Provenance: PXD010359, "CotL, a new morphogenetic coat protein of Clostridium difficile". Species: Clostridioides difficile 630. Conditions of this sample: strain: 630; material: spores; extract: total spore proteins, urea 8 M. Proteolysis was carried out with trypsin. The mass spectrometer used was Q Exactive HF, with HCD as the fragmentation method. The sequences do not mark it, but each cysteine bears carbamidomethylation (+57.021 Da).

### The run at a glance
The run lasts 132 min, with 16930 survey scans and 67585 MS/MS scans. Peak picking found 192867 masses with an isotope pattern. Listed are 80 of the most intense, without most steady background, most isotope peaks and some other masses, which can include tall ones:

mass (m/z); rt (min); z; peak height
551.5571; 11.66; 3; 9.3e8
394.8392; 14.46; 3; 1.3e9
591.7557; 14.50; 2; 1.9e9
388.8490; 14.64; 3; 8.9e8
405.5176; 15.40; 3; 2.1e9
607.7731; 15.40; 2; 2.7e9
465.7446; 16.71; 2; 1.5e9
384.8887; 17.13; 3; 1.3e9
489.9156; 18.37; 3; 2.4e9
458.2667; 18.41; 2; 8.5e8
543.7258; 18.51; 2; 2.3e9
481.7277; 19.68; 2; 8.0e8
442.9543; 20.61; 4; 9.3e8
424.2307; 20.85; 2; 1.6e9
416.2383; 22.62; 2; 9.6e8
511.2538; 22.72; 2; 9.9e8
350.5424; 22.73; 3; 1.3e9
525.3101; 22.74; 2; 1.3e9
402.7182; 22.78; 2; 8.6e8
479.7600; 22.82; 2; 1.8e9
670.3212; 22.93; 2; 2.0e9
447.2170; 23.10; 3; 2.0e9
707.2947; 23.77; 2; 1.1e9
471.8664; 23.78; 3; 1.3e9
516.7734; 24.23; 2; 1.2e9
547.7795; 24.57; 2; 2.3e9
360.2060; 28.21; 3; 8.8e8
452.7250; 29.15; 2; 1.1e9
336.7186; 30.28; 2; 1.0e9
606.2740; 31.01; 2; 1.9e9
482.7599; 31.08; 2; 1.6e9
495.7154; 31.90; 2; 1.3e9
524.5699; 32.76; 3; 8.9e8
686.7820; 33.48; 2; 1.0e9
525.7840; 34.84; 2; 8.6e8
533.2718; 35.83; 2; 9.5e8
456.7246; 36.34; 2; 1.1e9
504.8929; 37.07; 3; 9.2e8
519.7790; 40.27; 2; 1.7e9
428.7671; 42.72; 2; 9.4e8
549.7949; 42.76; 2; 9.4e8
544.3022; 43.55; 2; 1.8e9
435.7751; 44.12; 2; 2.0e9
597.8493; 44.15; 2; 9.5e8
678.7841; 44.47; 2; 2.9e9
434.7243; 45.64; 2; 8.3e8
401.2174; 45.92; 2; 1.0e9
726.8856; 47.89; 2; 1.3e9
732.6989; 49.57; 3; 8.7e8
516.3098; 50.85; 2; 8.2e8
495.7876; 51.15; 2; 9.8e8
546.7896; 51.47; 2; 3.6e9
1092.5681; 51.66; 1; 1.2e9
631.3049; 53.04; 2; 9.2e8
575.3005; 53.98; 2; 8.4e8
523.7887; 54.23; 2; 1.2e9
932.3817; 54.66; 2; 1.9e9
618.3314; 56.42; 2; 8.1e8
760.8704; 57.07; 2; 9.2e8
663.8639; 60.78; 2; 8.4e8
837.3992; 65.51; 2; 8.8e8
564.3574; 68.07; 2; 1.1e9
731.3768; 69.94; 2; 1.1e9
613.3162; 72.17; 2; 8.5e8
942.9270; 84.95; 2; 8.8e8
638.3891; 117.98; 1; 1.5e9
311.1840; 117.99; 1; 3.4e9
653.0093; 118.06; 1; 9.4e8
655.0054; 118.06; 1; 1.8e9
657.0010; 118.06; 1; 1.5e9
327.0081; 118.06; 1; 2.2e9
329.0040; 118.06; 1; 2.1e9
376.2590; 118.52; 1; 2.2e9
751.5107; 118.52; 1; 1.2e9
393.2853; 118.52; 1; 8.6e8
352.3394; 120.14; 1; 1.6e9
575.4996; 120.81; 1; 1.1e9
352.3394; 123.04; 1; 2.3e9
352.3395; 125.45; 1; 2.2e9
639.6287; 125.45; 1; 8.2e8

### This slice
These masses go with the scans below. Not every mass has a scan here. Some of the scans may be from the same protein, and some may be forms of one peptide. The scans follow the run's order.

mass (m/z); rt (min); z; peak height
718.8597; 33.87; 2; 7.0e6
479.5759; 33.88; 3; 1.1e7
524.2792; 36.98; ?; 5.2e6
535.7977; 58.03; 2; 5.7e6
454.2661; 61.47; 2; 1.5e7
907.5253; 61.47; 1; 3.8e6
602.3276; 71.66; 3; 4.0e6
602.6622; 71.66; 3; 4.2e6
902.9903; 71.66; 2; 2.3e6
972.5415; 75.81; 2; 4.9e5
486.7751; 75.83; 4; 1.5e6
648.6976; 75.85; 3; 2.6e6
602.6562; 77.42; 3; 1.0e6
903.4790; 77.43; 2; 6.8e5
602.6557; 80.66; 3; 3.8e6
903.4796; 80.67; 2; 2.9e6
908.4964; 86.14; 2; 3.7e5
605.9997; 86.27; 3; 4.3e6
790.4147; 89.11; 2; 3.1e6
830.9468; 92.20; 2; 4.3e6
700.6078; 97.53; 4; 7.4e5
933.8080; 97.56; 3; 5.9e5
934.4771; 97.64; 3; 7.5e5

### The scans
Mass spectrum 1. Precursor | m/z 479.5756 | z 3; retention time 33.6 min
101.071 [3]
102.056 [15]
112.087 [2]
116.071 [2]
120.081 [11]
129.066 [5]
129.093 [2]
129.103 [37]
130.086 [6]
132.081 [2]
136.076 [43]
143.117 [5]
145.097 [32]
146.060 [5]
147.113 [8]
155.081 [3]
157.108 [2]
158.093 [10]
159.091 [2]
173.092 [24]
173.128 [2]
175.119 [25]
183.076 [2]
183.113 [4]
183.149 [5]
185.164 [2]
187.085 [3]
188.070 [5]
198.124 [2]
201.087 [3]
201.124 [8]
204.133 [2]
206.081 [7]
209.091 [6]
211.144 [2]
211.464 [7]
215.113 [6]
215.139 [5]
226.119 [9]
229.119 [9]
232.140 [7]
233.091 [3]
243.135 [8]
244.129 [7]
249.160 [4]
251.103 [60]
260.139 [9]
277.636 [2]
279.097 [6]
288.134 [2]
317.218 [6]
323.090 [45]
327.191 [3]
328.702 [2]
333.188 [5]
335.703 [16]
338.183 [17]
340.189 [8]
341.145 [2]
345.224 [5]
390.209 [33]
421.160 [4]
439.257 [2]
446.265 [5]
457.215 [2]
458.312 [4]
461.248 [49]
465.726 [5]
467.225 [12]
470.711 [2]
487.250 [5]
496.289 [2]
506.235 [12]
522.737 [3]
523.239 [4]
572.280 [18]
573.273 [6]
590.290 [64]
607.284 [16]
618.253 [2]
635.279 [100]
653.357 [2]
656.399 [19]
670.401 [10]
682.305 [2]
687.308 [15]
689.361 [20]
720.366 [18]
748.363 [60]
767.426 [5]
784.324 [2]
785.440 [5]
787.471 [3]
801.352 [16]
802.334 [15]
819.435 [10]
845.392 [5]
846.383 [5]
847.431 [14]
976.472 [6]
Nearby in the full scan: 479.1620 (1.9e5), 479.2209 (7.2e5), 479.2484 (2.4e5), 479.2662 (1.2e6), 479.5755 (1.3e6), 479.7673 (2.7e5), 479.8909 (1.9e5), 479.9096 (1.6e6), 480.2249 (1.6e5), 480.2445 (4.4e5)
Peptide call: REGYEIVEAGTGR
ID confidence: 99%
Source protein: Stage 0 sporulation protein A homolog (CD630_17820, Q186Z2)
Fragment matches: 101.071 int AG-CO, 102.056 immonium E, 112.087 immonium R-NH3, 129.066 int AG, 136.076 immonium Y, 157.108 y1-H2O, 158.093 y1-NH3, 173.092 int EA-CO, 175.119 y1, 183.076 int EA-H2O, 201.087 int EA, 201.124 int VE-CO, 215.113 y2-NH3, 215.139 int EI-CO, 229.119 int VE, 232.140 y2, 243.135 int EI, 333.188 y3, 390.209 y4, 461.248 y5, 506.235 b4, 572.280 y6-H2O, 590.290 y6, 607.284 a5, 618.253 b5-NH3, 635.279 b5, 689.361 y7, 720.366 a6, 748.363 b6, 819.435 a7, 847.431 b7, 976.472 b8

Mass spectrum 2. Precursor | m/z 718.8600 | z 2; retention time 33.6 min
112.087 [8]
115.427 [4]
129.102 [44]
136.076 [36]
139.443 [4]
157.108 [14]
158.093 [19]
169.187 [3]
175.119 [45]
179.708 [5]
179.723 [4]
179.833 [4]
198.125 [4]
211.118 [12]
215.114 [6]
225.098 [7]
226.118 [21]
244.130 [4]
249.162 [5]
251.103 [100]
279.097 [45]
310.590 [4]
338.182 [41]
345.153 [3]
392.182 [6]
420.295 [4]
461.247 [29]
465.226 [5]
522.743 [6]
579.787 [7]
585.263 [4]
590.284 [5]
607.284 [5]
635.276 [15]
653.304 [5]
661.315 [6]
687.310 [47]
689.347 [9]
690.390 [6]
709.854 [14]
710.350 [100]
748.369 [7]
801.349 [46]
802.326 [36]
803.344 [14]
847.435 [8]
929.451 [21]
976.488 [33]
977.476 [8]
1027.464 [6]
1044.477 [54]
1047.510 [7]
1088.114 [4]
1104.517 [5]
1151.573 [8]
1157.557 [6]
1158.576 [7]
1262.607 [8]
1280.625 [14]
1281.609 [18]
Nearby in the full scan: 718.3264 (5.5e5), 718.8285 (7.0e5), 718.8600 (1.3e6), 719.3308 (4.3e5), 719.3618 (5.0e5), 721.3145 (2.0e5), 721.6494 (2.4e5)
Same neutral mass as scan 1, in a different charge state and at about the same time. Shared peaks include scan 1's b5, b6, b7, b8, y1, y5, y6 and y7.
Peptide call: REGYEIVEAGTGR
ID confidence: 99%
Source protein: Stage 0 sporulation protein A homolog (CD630_17820, Q186Z2)
Fragment matches: 112.087 immonium R-NH3, 136.076 immonium Y, 157.108 y1-H2O, 158.093 y1-NH3, 175.119 y1, 215.114 y2-NH3, 461.247 y5, 590.284 y6, 607.284 a5, 635.276 b5, 689.347 y7, 709.854 parent-H2O^2, 710.350 parent-NH3^2, 748.369 b6, 847.435 b7, 976.488 b8, 1047.510 b9, 1104.517 b10, 1151.573 y11, 1262.607 b12, 1280.625 y12

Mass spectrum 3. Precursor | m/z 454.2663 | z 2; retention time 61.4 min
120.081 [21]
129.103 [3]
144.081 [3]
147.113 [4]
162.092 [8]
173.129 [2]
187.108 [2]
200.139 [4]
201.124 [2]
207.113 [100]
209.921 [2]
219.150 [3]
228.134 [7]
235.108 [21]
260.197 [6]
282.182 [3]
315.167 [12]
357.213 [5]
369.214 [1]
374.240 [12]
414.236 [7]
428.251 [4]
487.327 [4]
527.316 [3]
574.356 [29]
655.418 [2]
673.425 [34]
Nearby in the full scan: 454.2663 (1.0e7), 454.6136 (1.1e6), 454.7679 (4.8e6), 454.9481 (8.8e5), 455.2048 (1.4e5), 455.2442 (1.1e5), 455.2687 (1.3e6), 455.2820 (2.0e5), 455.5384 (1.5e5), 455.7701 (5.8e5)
Peptide call: SFVSINLK
ID confidence: 99%
Source protein: Stage 0 sporulation protein A homolog (CD630_17820, Q186Z2)
Fragment matches: 120.081 immonium F, 129.103 y1-H2O, 147.113 y1, 173.129 int SI-CO, 187.108 int VS, 200.139 int IN-CO, 201.124 int SI, 207.113 a2, 228.134 int IN, 235.108 b2, 260.197 y2, 315.167 int SIN, 357.213 y3-NH3, 374.240 y3, 414.236 int VSIN, 428.251 int SINL, 487.327 y4, 574.356 y5, 655.418 y6-H2O, 673.425 y6

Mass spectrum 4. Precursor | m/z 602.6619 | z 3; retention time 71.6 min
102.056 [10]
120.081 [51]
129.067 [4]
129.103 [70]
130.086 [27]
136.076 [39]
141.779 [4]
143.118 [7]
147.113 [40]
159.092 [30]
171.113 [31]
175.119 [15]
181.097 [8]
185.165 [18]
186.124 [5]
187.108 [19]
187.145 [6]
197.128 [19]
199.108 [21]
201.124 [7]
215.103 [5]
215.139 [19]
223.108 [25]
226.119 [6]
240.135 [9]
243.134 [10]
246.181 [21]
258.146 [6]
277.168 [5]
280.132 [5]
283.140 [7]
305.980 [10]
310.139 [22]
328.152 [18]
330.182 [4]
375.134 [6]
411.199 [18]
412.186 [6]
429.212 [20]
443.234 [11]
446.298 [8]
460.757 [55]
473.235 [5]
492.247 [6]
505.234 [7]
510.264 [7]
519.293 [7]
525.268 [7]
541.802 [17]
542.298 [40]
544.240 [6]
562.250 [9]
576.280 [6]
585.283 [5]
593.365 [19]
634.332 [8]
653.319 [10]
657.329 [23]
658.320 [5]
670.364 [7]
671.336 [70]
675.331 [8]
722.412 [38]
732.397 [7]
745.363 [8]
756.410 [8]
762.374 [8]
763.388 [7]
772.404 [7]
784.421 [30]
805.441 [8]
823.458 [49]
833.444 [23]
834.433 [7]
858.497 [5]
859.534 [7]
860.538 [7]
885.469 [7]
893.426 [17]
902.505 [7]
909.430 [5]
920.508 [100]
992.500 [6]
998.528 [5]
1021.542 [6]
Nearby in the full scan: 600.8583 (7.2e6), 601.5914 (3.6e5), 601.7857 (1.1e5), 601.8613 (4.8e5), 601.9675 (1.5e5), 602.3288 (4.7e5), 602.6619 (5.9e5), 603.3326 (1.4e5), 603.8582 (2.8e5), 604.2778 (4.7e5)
Peptide call: NGKEIELTPTEFSIVK via the M+1 peak
ID confidence: 99%
Source protein: Stage 0 sporulation protein A homolog (CD630_17820, Q186Z2)
Fragment matches: 102.056 immonium E, 120.081 immonium F, 129.103 y1-H2O, 130.086 y1-NH3, 147.113 y1, 171.113 int TP-CO, 181.097 int TP-H2O, 186.124 int GK, 199.108 int TP, 201.124 int SI, 215.139 y4-NH3^2, 240.135 int KE-H2O, 243.134 int EI, 246.181 y2, 258.146 int KE, 283.140 b3-NH3, 310.139 int PTE-H2O, 328.152 int PTE, 411.199 b4-H2O, 412.186 b4-NH3, 429.212 b4, 443.234 b8^2, 446.298 y4, 460.757 y8^2, 525.268 b5-NH3, 542.298 b5, 562.250 int PTEFS, 593.365 y5, 653.319 b6-H2O, 671.336 b6, 675.331 int PTEFSI, 722.412 y6, 784.421 b7, 805.441 y7-H2O, 823.458 y7, 885.469 b8, 902.505 y8-H2O, 920.508 y8, 1021.542 y9

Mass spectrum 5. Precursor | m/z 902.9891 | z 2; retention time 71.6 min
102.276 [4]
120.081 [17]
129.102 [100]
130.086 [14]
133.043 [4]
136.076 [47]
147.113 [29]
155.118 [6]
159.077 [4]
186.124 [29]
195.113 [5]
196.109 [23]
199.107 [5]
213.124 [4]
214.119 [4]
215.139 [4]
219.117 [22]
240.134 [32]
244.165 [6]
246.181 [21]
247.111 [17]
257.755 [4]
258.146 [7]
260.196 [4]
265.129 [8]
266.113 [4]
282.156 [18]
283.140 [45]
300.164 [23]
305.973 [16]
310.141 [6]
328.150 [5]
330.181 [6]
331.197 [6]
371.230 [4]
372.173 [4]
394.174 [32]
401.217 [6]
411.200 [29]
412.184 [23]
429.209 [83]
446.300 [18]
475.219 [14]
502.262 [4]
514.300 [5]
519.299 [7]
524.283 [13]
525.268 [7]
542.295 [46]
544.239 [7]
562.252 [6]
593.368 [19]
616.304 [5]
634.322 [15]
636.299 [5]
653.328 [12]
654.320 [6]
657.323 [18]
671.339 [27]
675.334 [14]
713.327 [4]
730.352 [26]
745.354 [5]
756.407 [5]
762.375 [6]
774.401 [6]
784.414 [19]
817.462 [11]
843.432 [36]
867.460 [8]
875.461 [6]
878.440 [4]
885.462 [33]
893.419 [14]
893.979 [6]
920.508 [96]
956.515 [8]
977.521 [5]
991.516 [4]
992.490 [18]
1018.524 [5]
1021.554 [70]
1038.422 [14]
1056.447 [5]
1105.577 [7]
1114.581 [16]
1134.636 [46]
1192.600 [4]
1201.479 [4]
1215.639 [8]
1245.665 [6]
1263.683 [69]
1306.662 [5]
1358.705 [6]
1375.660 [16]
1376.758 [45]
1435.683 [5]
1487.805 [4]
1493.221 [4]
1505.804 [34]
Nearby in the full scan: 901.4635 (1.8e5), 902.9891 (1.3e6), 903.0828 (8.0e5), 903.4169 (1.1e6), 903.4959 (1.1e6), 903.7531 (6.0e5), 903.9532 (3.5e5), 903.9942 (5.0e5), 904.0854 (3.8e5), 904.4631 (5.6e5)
Peptide call: NGKEIELTPTEFSIVK
ID confidence: 99%
Source protein: Stage 0 sporulation protein A homolog (CD630_17820, Q186Z2)
Fragment matches: 120.081 immonium F, 129.102 y1-H2O, 130.086 y1-NH3, 147.113 y1, 186.124 int GK, 199.107 int TP, 215.139 int LT, 240.134 int KE-H2O, 246.181 y2, 258.146 int KE, 282.156 b3-H2O, 283.140 b3-NH3, 300.164 b3, 310.141 int PTE-H2O, 328.150 int PTE, 371.230 int KEI, 401.217 a4, 411.200 b4-H2O, 412.184 b4-NH3, 429.209 b4, 446.300 y4, 475.219 int PTEF, 514.300 a5, 524.283 b5-H2O, 525.268 b5-NH3, 542.295 b5, 562.252 int PTEFS, 593.368 y5, 653.328 b6-H2O, 654.320 b6-NH3, 671.339 b6, 675.334 int PTEFSI, 784.414 b7, 817.462 y14^2, 867.460 b8-H2O, 885.462 b8, 893.979 parent-H2O^2, 920.508 y8, 1021.554 y9, 1134.636 y10, 1245.665 y11-H2O, 1263.683 y11, 1376.758 y12, 1487.805 y13-H2O, 1505.804 y13

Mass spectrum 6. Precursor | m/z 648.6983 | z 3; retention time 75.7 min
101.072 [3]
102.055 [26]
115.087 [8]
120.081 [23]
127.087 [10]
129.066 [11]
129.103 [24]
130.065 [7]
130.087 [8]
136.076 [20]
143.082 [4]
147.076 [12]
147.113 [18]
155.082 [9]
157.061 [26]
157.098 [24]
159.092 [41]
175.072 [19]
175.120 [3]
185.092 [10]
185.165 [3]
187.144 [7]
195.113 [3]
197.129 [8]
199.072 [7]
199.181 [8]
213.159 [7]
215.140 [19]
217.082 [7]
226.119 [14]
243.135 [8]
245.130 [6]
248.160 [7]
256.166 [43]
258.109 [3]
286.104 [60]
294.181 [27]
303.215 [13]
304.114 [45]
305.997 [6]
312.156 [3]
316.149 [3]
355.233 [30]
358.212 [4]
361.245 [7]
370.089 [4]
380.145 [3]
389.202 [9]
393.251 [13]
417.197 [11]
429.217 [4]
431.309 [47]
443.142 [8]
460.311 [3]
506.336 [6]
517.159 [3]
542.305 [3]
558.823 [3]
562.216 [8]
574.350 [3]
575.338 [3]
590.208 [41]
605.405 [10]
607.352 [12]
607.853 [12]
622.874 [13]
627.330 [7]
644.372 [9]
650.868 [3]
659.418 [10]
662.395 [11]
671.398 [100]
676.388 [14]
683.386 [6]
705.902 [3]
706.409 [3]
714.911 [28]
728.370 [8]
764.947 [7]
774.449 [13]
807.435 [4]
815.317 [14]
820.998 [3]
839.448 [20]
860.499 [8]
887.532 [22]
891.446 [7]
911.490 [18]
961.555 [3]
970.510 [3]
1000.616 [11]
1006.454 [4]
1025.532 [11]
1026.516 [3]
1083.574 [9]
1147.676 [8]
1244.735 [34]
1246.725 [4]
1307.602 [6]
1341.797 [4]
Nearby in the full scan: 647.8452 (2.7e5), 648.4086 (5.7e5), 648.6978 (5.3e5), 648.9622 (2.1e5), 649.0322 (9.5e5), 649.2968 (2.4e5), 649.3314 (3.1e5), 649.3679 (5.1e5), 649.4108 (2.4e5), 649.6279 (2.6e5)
Peptide call: SSEIVSPPFILDIDKRK
ID confidence: 99%
Source protein: Stage 0 sporulation protein A homolog (CD630_17820, Q186Z2)
Fragment matches: 102.055 immonium E, 120.081 immonium F, 129.103 y1-H2O, 130.087 y1-NH3, 147.076 a2, 147.113 y1, 157.061 b2-H2O, 157.098 int SP-CO, 175.072 b2, 185.092 int SP, 185.165 int IV-CO, 195.113 int PP, 199.072 int SE-H2O, 213.159 int IV, 215.140 int EI-CO, 217.082 int SE, 243.135 int EI, 245.130 int PF, 286.104 b3-H2O, 303.215 y2, 304.114 b3, 358.212 int PFI, 389.202 a4, 417.197 b4, 431.309 y3, 574.350 y9^2, 622.874 y10^2, 659.418 y5, 662.395 y11-H2O^2, 671.398 y11^2, 705.902 y12-H2O^2, 706.409 y12-NH3^2, 714.911 y12^2, 774.449 y6, 820.998 y14^2, 887.532 y7, 1000.616 y8, 1147.676 y9, 1244.735 y10, 1341.797 y11

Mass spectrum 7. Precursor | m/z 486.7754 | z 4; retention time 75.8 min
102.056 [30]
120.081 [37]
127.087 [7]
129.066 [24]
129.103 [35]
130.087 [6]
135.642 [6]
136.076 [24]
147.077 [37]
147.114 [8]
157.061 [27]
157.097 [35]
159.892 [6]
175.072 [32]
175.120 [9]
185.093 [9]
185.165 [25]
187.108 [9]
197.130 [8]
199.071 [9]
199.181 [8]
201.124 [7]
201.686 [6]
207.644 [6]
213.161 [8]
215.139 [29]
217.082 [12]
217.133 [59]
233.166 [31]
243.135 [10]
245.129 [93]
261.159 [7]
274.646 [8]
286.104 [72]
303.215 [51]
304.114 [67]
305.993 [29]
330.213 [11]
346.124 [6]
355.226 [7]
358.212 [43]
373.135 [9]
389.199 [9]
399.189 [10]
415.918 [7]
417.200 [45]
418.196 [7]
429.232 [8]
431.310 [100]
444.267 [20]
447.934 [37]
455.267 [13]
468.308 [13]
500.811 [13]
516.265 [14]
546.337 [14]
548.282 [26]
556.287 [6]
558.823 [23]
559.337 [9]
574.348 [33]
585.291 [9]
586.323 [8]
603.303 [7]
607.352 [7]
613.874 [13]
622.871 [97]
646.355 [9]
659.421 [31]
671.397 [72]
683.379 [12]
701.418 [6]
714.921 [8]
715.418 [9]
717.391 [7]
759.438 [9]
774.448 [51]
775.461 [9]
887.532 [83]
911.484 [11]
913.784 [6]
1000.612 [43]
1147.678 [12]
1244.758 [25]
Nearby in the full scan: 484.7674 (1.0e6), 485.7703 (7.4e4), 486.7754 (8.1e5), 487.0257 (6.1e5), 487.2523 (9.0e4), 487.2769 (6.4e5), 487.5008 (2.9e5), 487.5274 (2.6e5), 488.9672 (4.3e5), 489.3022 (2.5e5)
Same neutral mass as scan 6, at another charge and at about the same time. The peaks in common include scan 6's y7, y8, y9, y9^2, y10, y10^2, y11^2 and y12^2.
Peptide call: SSEIVSPPFILDIDKRK
ID confidence: 99%
Source protein: Stage 0 sporulation protein A homolog (CD630_17820, Q186Z2)
Fragment matches: 102.056 immonium E, 120.081 immonium F, 129.103 y1-H2O, 130.087 y1-NH3, 147.077 a2, 147.114 y1, 157.061 b2-H2O, 157.097 int SP-CO, 175.072 b2, 185.093 int SP, 185.165 int IV-CO, 187.108 int VS, 199.071 int SE-H2O, 207.644 y3-NH3^2, 213.161 int IV, 215.139 int EI-CO, 217.082 int SE, 217.133 int PF-CO, 233.166 int FI-CO, 243.135 int EI, 245.129 int PF, 261.159 int FI, 286.104 b3-H2O, 303.215 y2, 304.114 b3, 330.213 y5^2, 358.212 int PFI, 399.189 b4-H2O, 417.200 b4, 429.232 int SEIV, 431.310 y3, 444.267 y7^2, 447.934 y11^3, 455.267 int PPFI, 500.811 y8^2, 516.265 b5, 546.337 y4, 574.348 y9^2, 585.291 b6-H2O, 586.323 int PFILD, 603.303 b6, 613.874 y10-H2O^2, 622.871 y10^2, 659.421 y5, 671.397 y11^2, 683.379 int PPFILD, 714.921 y12^2, 715.418 y12^2+i, 774.448 y6, 887.532 y7, 1000.612 y8, 1147.678 y9, 1244.758 y10

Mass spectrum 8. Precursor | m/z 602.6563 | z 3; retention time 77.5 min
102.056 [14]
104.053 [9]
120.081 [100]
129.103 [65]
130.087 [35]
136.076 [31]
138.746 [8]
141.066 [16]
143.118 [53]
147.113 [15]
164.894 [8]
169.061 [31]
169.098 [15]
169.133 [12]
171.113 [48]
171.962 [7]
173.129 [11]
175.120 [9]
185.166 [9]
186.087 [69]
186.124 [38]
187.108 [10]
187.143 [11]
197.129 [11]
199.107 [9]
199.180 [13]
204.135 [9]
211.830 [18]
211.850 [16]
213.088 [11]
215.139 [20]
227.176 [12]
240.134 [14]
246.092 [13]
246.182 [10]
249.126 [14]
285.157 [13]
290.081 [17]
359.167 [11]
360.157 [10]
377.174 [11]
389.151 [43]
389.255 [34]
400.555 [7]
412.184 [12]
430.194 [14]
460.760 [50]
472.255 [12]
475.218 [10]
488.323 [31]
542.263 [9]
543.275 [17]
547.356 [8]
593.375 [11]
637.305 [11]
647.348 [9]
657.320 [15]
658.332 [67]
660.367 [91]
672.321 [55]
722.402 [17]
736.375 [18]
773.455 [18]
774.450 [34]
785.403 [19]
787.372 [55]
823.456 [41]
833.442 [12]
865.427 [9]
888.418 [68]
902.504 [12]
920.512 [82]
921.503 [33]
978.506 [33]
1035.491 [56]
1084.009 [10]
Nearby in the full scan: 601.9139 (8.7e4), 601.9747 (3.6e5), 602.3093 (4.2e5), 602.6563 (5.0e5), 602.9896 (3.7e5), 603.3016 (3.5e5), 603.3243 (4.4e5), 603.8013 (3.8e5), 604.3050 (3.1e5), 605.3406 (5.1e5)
Compared with scan 5, this peptide measures about 0.98 Da heavier. Recurring here: scan 5's y1, y2 and y8. Moved by the same mass: that scan's b4 to 430.194, b5 to 543.275, b6 to 672.321, b7 to 785.403.
Peptide call: N[Deamidated]GKEIELTPTEFSIVK
ID confidence: 95%
Source protein: Stage 0 sporulation protein A homolog (CD630_17820, Q186Z2)
Fragment matches: 102.056 immonium E, 120.081 immonium F, 129.103 y1-H2O, 130.087 y1-NH3, 147.113 y1, 215.139 y4-NH3^2, 246.182 y2, 412.184 b4-H2O, 430.194 b4, 460.760 y8^2, 475.218 int PTEF, 543.275 b5, 672.321 b6, 722.402 y6, 785.403 b7, 823.456 y7, 902.504 y8-H2O, 920.512 y8

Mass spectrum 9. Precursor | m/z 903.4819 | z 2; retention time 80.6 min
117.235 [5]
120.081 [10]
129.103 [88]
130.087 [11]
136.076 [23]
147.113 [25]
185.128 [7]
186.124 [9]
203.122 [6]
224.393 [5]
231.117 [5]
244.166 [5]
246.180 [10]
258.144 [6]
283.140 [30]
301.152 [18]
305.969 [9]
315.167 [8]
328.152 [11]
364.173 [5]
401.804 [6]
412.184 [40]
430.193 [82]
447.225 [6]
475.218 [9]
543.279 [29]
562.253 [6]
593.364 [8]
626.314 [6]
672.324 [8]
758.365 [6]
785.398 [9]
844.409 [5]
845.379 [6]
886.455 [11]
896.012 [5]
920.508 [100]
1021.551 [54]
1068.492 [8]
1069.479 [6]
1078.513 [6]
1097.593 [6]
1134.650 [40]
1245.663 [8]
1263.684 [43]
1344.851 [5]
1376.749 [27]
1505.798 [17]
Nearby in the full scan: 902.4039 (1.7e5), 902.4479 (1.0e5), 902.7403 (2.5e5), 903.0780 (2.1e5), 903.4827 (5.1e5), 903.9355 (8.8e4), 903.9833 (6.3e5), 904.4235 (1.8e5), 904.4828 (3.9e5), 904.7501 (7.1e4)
The same neutral mass as scan 8, in a different charge state, but 3 min later. The peaks in common include that scan's b4, b5, b6, b7, y1, y2 and y8.
Peptide call: N[Deamidated]GKEIELTPTEFSIVK
ID confidence: 95%
Source protein: Stage 0 sporulation protein A homolog (CD630_17820, Q186Z2)
Fragment matches: 120.081 immonium F, 129.103 y1-H2O, 130.087 y1-NH3, 147.113 y1, 186.124 int GK, 246.180 y2, 258.144 int KE, 283.140 b3-H2O, 301.152 b3, 315.167 int GKE, 328.152 int PTE, 412.184 b4-H2O, 430.193 b4, 475.218 int PTEF, 543.279 b5, 562.253 int PTEFS, 593.364 y5, 672.324 b6, 785.398 b7, 886.455 b8, 920.508 y8, 1021.551 y9, 1134.650 y10, 1245.663 y11-H2O, 1263.684 y11, 1376.749 y12, 1505.798 y13

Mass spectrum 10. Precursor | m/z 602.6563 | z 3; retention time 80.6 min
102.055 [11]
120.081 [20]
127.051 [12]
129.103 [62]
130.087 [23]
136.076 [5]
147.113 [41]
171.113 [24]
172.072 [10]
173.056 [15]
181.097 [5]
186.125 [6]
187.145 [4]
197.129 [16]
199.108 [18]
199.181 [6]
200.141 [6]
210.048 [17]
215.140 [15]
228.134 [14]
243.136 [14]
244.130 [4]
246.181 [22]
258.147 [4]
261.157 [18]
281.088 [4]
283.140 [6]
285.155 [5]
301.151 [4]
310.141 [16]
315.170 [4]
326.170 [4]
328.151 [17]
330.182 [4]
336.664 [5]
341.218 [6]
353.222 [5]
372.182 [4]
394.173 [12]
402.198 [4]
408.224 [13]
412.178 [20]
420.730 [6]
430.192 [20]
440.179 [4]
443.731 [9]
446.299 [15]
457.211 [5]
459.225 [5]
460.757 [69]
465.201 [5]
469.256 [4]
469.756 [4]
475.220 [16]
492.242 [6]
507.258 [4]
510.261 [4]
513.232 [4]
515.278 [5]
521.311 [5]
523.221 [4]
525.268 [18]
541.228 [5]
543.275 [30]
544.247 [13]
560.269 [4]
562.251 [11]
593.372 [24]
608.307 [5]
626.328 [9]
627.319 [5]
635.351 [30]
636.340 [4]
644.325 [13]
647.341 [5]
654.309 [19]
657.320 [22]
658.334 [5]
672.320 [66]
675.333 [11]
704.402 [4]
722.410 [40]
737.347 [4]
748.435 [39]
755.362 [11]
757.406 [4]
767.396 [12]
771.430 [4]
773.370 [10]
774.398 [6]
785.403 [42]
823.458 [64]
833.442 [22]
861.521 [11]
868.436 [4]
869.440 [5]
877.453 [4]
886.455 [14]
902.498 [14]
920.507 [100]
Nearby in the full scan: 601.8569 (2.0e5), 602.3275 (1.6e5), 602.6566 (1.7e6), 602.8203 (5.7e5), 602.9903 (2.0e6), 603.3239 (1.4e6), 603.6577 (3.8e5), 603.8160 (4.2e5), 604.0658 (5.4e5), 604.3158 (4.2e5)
Same precursor as scan 8, but 3 min later. Recurring here: that scan's b6, b7, y1, y2, y6, y7, y8 and y8^2.
Peptide call: N[Deamidated]GKEIELTPTEFSIVK
ID confidence: 99%
Source protein: Stage 0 sporulation protein A homolog (CD630_17820, Q186Z2)
Fragment matches: 102.055 immonium E, 120.081 immonium F, 129.103 y1-H2O, 130.087 y1-NH3, 147.113 y1, 171.113 int TP-CO, 173.056 b2, 181.097 int TP-H2O, 186.125 int GK, 199.108 int TP, 215.140 y4-NH3^2, 243.136 int EI, 246.181 y2, 258.147 int KE, 283.140 b3-H2O, 301.151 b3, 328.151 b6-NH3^2, 336.664 b6^2, 402.198 a4, 412.178 b4-H2O, 430.192 b4, 443.731 b8^2, 446.299 y4, 460.757 y8^2, 465.201 int TEFS, 475.220 int PTEF, 525.268 b5-H2O, 543.275 b5, 562.251 int PTEFS, 593.372 y5, 644.325 a6, 654.309 b6-H2O, 672.320 b6, 675.333 int PTEFSI, 704.402 y6-H2O, 722.410 y6, 757.406 a7, 767.396 b7-H2O, 785.403 b7, 823.458 y7, 868.436 b8-H2O, 886.455 b8, 902.498 y8-H2O, 920.507 y8

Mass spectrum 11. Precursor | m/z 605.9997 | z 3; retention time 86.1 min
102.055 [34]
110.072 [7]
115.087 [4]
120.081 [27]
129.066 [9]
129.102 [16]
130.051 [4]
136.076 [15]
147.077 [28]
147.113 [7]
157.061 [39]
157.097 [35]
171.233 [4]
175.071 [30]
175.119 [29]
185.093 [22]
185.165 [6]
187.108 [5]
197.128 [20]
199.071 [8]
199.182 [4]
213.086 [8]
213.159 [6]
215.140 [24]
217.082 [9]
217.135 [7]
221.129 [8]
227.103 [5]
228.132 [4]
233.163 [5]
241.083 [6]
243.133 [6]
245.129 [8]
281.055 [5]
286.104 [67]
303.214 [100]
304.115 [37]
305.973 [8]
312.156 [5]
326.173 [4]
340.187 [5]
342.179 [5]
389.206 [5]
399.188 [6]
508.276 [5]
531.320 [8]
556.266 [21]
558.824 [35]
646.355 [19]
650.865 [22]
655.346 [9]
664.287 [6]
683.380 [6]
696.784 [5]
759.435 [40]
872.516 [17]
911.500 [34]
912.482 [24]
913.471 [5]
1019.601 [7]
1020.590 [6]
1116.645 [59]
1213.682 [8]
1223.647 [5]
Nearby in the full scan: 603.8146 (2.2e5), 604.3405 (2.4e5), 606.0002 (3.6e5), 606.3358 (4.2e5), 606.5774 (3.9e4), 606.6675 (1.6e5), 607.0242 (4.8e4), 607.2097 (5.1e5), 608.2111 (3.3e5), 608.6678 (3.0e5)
Relative to scan 7, this peptide measures about 128.10 Da lighter. The peaks in common include that scan's b2 and b3. Shifted by that mass: that scan's y2 to 175.119 (y1 here), y3 to 303.214 (y2 here), y5 to 531.320 (y4 here), y6 to 646.355 (y5 here), y7 to 759.435 (y6 here).
Peptide call: SSEIVSPPFILDIDKR
ID confidence: 99%
Source protein: Stage 0 sporulation protein A homolog (CD630_17820, Q186Z2)
Fragment matches: 102.055 immonium E, 120.081 immonium F, 147.077 a2, 157.061 b2-H2O, 157.097 int SP-CO, 175.071 b2, 175.119 y1, 185.093 int SP, 185.165 int IV-CO, 187.108 int VS, 199.071 int SE-H2O, 213.159 int IV, 215.140 int EI-CO, 217.082 int SE, 217.135 int PF-CO, 243.133 int EI, 245.129 int PF, 286.104 b3-H2O, 303.214 y2, 304.115 b3, 342.179 int PPF, 399.188 b4-H2O, 531.320 y4, 558.824 y9^2, 646.355 y5, 650.865 y11^2, 683.380 int PPFILD, 759.435 y6, 872.516 y7, 1019.601 y8, 1116.645 y9, 1213.682 y10

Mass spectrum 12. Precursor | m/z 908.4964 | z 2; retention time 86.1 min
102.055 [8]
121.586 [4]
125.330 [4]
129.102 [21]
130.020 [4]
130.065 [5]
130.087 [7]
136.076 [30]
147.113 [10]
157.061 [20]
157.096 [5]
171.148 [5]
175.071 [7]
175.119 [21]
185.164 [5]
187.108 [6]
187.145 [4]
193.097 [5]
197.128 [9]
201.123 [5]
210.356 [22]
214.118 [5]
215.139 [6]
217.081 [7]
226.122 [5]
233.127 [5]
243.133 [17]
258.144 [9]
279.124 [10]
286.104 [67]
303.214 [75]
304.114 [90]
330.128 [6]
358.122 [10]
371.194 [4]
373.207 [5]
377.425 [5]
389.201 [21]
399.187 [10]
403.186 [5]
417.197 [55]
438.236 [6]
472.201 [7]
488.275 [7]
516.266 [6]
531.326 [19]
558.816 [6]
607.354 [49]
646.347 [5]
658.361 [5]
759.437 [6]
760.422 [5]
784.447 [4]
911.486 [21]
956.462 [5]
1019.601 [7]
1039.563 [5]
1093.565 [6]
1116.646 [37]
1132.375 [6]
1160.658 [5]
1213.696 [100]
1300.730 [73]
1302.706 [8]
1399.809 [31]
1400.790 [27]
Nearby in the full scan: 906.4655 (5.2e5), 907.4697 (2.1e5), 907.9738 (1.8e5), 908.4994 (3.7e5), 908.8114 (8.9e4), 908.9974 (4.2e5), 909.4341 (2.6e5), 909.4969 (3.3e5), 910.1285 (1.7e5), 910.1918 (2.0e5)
The same neutral mass as scan 11, in a different charge state and at about the same time. Recurring here: scan 11's y2, y4, y5, y6, y8, y9, y9^2 and y10.
Peptide call: SSEIVSPPFILDIDKR
ID confidence: 99%
Source protein: Stage 0 sporulation protein A homolog (CD630_17820, Q186Z2)
Fragment matches: 102.055 immonium E, 157.061 b2-H2O, 175.071 b2, 175.119 y1, 187.108 int VS, 215.139 int EI-CO, 217.081 int SE, 243.133 int EI, 286.104 b3-H2O, 303.214 y2, 304.114 b3, 389.201 a4, 399.187 b4-H2O, 417.197 b4, 488.275 a5, 516.266 b5, 531.326 y4, 558.816 y9^2, 607.354 y10^2, 646.347 y5, 759.437 y6, 1019.601 y8, 1039.563 b10-H2O, 1116.646 y9, 1213.696 y10, 1300.730 y11, 1399.809 y12

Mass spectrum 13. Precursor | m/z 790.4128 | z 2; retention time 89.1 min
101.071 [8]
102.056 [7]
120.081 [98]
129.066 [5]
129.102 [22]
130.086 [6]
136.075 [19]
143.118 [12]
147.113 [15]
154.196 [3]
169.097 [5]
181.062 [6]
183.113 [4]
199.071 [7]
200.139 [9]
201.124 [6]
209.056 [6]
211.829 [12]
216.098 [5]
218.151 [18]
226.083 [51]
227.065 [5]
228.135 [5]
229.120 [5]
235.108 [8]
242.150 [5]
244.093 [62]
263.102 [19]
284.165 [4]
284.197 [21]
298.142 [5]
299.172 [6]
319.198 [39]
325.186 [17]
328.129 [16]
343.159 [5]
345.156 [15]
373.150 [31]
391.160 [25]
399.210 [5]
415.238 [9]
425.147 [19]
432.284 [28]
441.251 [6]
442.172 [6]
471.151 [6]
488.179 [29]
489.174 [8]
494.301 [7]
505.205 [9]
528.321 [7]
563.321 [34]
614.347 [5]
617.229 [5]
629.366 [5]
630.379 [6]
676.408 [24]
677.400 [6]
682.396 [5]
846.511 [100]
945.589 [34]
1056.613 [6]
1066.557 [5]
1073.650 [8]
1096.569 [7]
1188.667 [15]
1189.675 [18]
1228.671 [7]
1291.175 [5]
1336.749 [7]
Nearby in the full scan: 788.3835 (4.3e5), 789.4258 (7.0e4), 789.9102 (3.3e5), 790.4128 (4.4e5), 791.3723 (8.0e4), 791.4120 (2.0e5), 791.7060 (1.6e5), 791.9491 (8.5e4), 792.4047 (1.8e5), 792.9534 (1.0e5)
Peptide call: ENFDQVGIIMLTAK via the M+1 peak
ID confidence: 99%
Source protein: Stage 0 sporulation protein A homolog (CD630_17820, Q186Z2)
Fragment matches: 101.071 immonium Q, 102.056 a1, 120.081 immonium F, 129.102 y1-H2O, 130.086 y1-NH3, 147.113 y1, 200.139 y2-H2O, 201.124 y2-NH3, 216.098 a2, 218.151 y2, 226.083 b2-H2O, 227.065 b2-NH3, 228.135 int QV, 235.108 int FD-CO, 244.093 b2, 263.102 int FD, 284.197 int GII, 319.198 y3, 343.159 int DQV, 373.150 b3-H2O, 391.160 b3, 415.238 int GIIM, 432.284 y4, 488.179 b4-H2O, 505.205 int NFDQ, 528.321 y10-H2O^2, 563.321 y5, 617.229 b5-NH3, 676.408 y6, 846.511 y8, 945.589 y9, 1056.613 y10-NH3, 1073.650 y10, 1188.667 y11, 1189.675 y11+i

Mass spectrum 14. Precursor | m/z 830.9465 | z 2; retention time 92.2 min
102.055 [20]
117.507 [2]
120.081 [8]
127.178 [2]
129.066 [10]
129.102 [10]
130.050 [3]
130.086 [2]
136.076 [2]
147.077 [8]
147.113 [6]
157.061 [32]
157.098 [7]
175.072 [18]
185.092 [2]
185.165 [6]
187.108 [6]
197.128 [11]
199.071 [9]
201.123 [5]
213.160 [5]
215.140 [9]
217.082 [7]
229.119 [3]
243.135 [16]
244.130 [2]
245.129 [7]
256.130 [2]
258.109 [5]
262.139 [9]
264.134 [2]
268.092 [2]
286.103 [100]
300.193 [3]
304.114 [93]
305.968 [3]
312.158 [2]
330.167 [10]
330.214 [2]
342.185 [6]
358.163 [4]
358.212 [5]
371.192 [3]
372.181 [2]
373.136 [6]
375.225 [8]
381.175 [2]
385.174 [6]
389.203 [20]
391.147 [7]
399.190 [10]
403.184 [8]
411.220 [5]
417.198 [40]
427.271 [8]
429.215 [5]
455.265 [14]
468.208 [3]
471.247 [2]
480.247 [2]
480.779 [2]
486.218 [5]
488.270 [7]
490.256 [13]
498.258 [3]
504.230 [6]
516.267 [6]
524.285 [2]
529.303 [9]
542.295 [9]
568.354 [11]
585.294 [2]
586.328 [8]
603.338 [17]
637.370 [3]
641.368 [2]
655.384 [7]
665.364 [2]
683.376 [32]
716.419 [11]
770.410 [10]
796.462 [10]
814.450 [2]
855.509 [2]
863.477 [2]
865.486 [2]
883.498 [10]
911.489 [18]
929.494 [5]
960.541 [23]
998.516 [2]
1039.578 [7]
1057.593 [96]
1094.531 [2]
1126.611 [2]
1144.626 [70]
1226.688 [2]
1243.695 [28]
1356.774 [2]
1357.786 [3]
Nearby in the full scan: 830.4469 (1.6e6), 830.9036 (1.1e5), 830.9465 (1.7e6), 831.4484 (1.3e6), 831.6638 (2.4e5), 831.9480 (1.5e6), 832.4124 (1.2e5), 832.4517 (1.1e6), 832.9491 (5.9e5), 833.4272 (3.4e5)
Peptide call: SSEIVSPPFILDIDK via the M+1 peak
ID confidence: 99%
Source protein: Stage 0 sporulation protein A homolog (CD630_17820, Q186Z2)
Fragment matches: 102.055 immonium E, 120.081 immonium F, 129.102 y1-H2O, 130.086 y1-NH3, 147.077 a2, 147.113 y1, 157.061 b2-H2O, 157.098 int SP-CO, 175.072 b2, 185.092 int SP, 185.165 int IV-CO, 187.108 int VS, 199.071 int SE-H2O, 201.123 int LD-CO, 213.160 int IV, 215.140 int EI-CO, 217.082 int SE, 229.119 int LD, 243.135 int EI, 244.130 y2-H2O, 245.129 int PF, 262.139 y2, 286.103 b3-H2O, 300.193 int IVS, 304.114 b3, 312.158 int SEI-H2O, 330.167 int SEI, 358.212 int PFI, 375.225 y3, 389.203 a4, 399.190 b4-H2O, 417.198 b4, 429.215 int SPPF, 455.265 int PPFI, 480.779 y8^2, 488.270 a5, 490.256 y4, 498.258 b5-H2O, 516.267 b5, 529.303 y9^2, 568.354 int PPFIL, 585.294 b6-H2O, 586.328 int PFILD, 603.338 y5, 683.376 int PPFILD, 716.419 y6, 960.541 y8, 1039.578 y9-H2O, 1057.593 y9, 1126.611 y10-H2O, 1144.626 y10, 1243.695 y11, 1356.774 y12, 1357.786 y12+i

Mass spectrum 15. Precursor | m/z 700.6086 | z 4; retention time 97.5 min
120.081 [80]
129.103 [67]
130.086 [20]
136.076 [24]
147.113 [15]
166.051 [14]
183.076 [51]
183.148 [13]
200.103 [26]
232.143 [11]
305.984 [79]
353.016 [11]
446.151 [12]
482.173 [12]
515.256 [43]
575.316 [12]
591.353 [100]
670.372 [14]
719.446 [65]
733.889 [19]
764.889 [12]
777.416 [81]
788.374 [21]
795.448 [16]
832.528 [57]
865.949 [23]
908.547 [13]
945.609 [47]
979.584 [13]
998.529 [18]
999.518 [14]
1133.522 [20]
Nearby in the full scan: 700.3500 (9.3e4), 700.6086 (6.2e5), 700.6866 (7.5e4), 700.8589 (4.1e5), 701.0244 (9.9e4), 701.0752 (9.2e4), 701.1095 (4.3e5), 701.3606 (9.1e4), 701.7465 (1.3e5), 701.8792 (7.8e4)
Peptide call: AQEDDKIEGFISGADDYIIKPFSIK
ID confidence: 90%
Source protein: Stage 0 sporulation protein A homolog (CD630_17820, Q186Z2)
Fragment matches: 120.081 immonium F, 129.103 y1-H2O, 130.086 y1-NH3, 136.076 immonium Y, 147.113 y1, 183.076 b2-NH3, 200.103 b2, 591.353 y5, 719.446 y6, 733.889 y13^2, 777.416 y14^2, 832.528 y7, 945.609 y8, 1133.522 b10

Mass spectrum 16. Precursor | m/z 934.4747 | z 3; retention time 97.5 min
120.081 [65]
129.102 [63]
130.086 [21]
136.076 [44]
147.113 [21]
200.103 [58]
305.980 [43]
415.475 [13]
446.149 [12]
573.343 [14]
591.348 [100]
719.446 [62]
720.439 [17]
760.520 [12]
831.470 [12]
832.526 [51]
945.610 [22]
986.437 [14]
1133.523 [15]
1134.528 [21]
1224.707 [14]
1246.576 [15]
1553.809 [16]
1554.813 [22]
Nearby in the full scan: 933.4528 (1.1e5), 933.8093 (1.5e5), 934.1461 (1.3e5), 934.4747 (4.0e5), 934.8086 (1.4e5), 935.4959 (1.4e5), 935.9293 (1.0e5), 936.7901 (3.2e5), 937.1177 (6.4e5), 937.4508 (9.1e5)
Peptide call: AQEDDKIEGFISGADDYIIKPFSIK via the M+2 peak
ID confidence: 90%
Source protein: Stage 0 sporulation protein A homolog (CD630_17820, Q186Z2)
Fragment matches: 120.081 immonium F, 129.102 y1-H2O, 130.086 y1-NH3, 136.076 immonium Y, 147.113 y1, 200.103 b2, 573.343 y5-H2O, 591.348 y5, 719.446 y6, 832.526 y7, 945.610 y8, 986.437 b9, 1133.523 b10, 1134.528 b10+i, 1246.576 b11, 1553.809 y14, 1554.813 y14+i

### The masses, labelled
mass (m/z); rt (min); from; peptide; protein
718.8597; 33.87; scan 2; REGYEIVEAGTGR; Stage 0 sporulation protein A homolog (Q186Z2)
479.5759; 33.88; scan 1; REGYEIVEAGTGR; Stage 0 sporulation protein A homolog (Q186Z2)
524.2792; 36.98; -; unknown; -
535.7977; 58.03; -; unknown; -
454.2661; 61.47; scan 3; SFVSINLK; Stage 0 sporulation protein A homolog (Q186Z2)
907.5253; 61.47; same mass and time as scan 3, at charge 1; SFVSINLK; Stage 0 sporulation protein A homolog (Q186Z2)
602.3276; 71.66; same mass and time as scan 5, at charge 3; NGKEIELTPTEFSIVK; Stage 0 sporulation protein A homolog (Q186Z2)
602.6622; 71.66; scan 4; NGKEIELTPTEFSIVK via the M+1 peak; Stage 0 sporulation protein A homolog (Q186Z2)
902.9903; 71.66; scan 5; NGKEIELTPTEFSIVK; Stage 0 sporulation protein A homolog (Q186Z2)
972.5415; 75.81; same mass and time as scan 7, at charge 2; SSEIVSPPFILDIDKRK; Stage 0 sporulation protein A homolog (Q186Z2)
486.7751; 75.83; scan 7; SSEIVSPPFILDIDKRK; Stage 0 sporulation protein A homolog (Q186Z2)
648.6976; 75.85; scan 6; SSEIVSPPFILDIDKRK; Stage 0 sporulation protein A homolog (Q186Z2)
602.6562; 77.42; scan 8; N[Deamidated]GKEIELTPTEFSIVK; Stage 0 sporulation protein A homolog (Q186Z2)
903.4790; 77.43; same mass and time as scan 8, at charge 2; N[Deamidated]GKEIELTPTEFSIVK; Stage 0 sporulation protein A homolog (Q186Z2)
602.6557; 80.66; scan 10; N[Deamidated]GKEIELTPTEFSIVK; Stage 0 sporulation protein A homolog (Q186Z2)
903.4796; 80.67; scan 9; N[Deamidated]GKEIELTPTEFSIVK; Stage 0 sporulation protein A homolog (Q186Z2)
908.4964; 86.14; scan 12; SSEIVSPPFILDIDKR; Stage 0 sporulation protein A homolog (Q186Z2)
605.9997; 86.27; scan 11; SSEIVSPPFILDIDKR; Stage 0 sporulation protein A homolog (Q186Z2)
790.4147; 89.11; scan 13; ENFDQVGIIMLTAK via the M+1 peak; Stage 0 sporulation protein A homolog (Q186Z2)
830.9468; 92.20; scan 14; SSEIVSPPFILDIDK via the M+1 peak; Stage 0 sporulation protein A homolog (Q186Z2)
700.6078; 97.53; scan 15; AQEDDKIEGFISGADDYIIKPFSIK; Stage 0 sporulation protein A homolog (Q186Z2)
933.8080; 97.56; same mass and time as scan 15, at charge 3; AQEDDKIEGFISGADDYIIKPFSIK; Stage 0 sporulation protein A homolog (Q186Z2)
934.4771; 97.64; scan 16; AQEDDKIEGFISGADDYIIKPFSIK via the M+2 peak; Stage 0 sporulation protein A homolog (Q186Z2)

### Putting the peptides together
- Scans 1, 2, 3, 4, 5, 6, 7, 8, 9, 10, 11, 12, 13, 14, 15 and 16: 8 peptides of Stage 0 sporulation protein A homolog (CD630_17820, Q186Z2). These scans cover residues 28-48, 83-121, 143-159 and 163-178 of its 244 residues.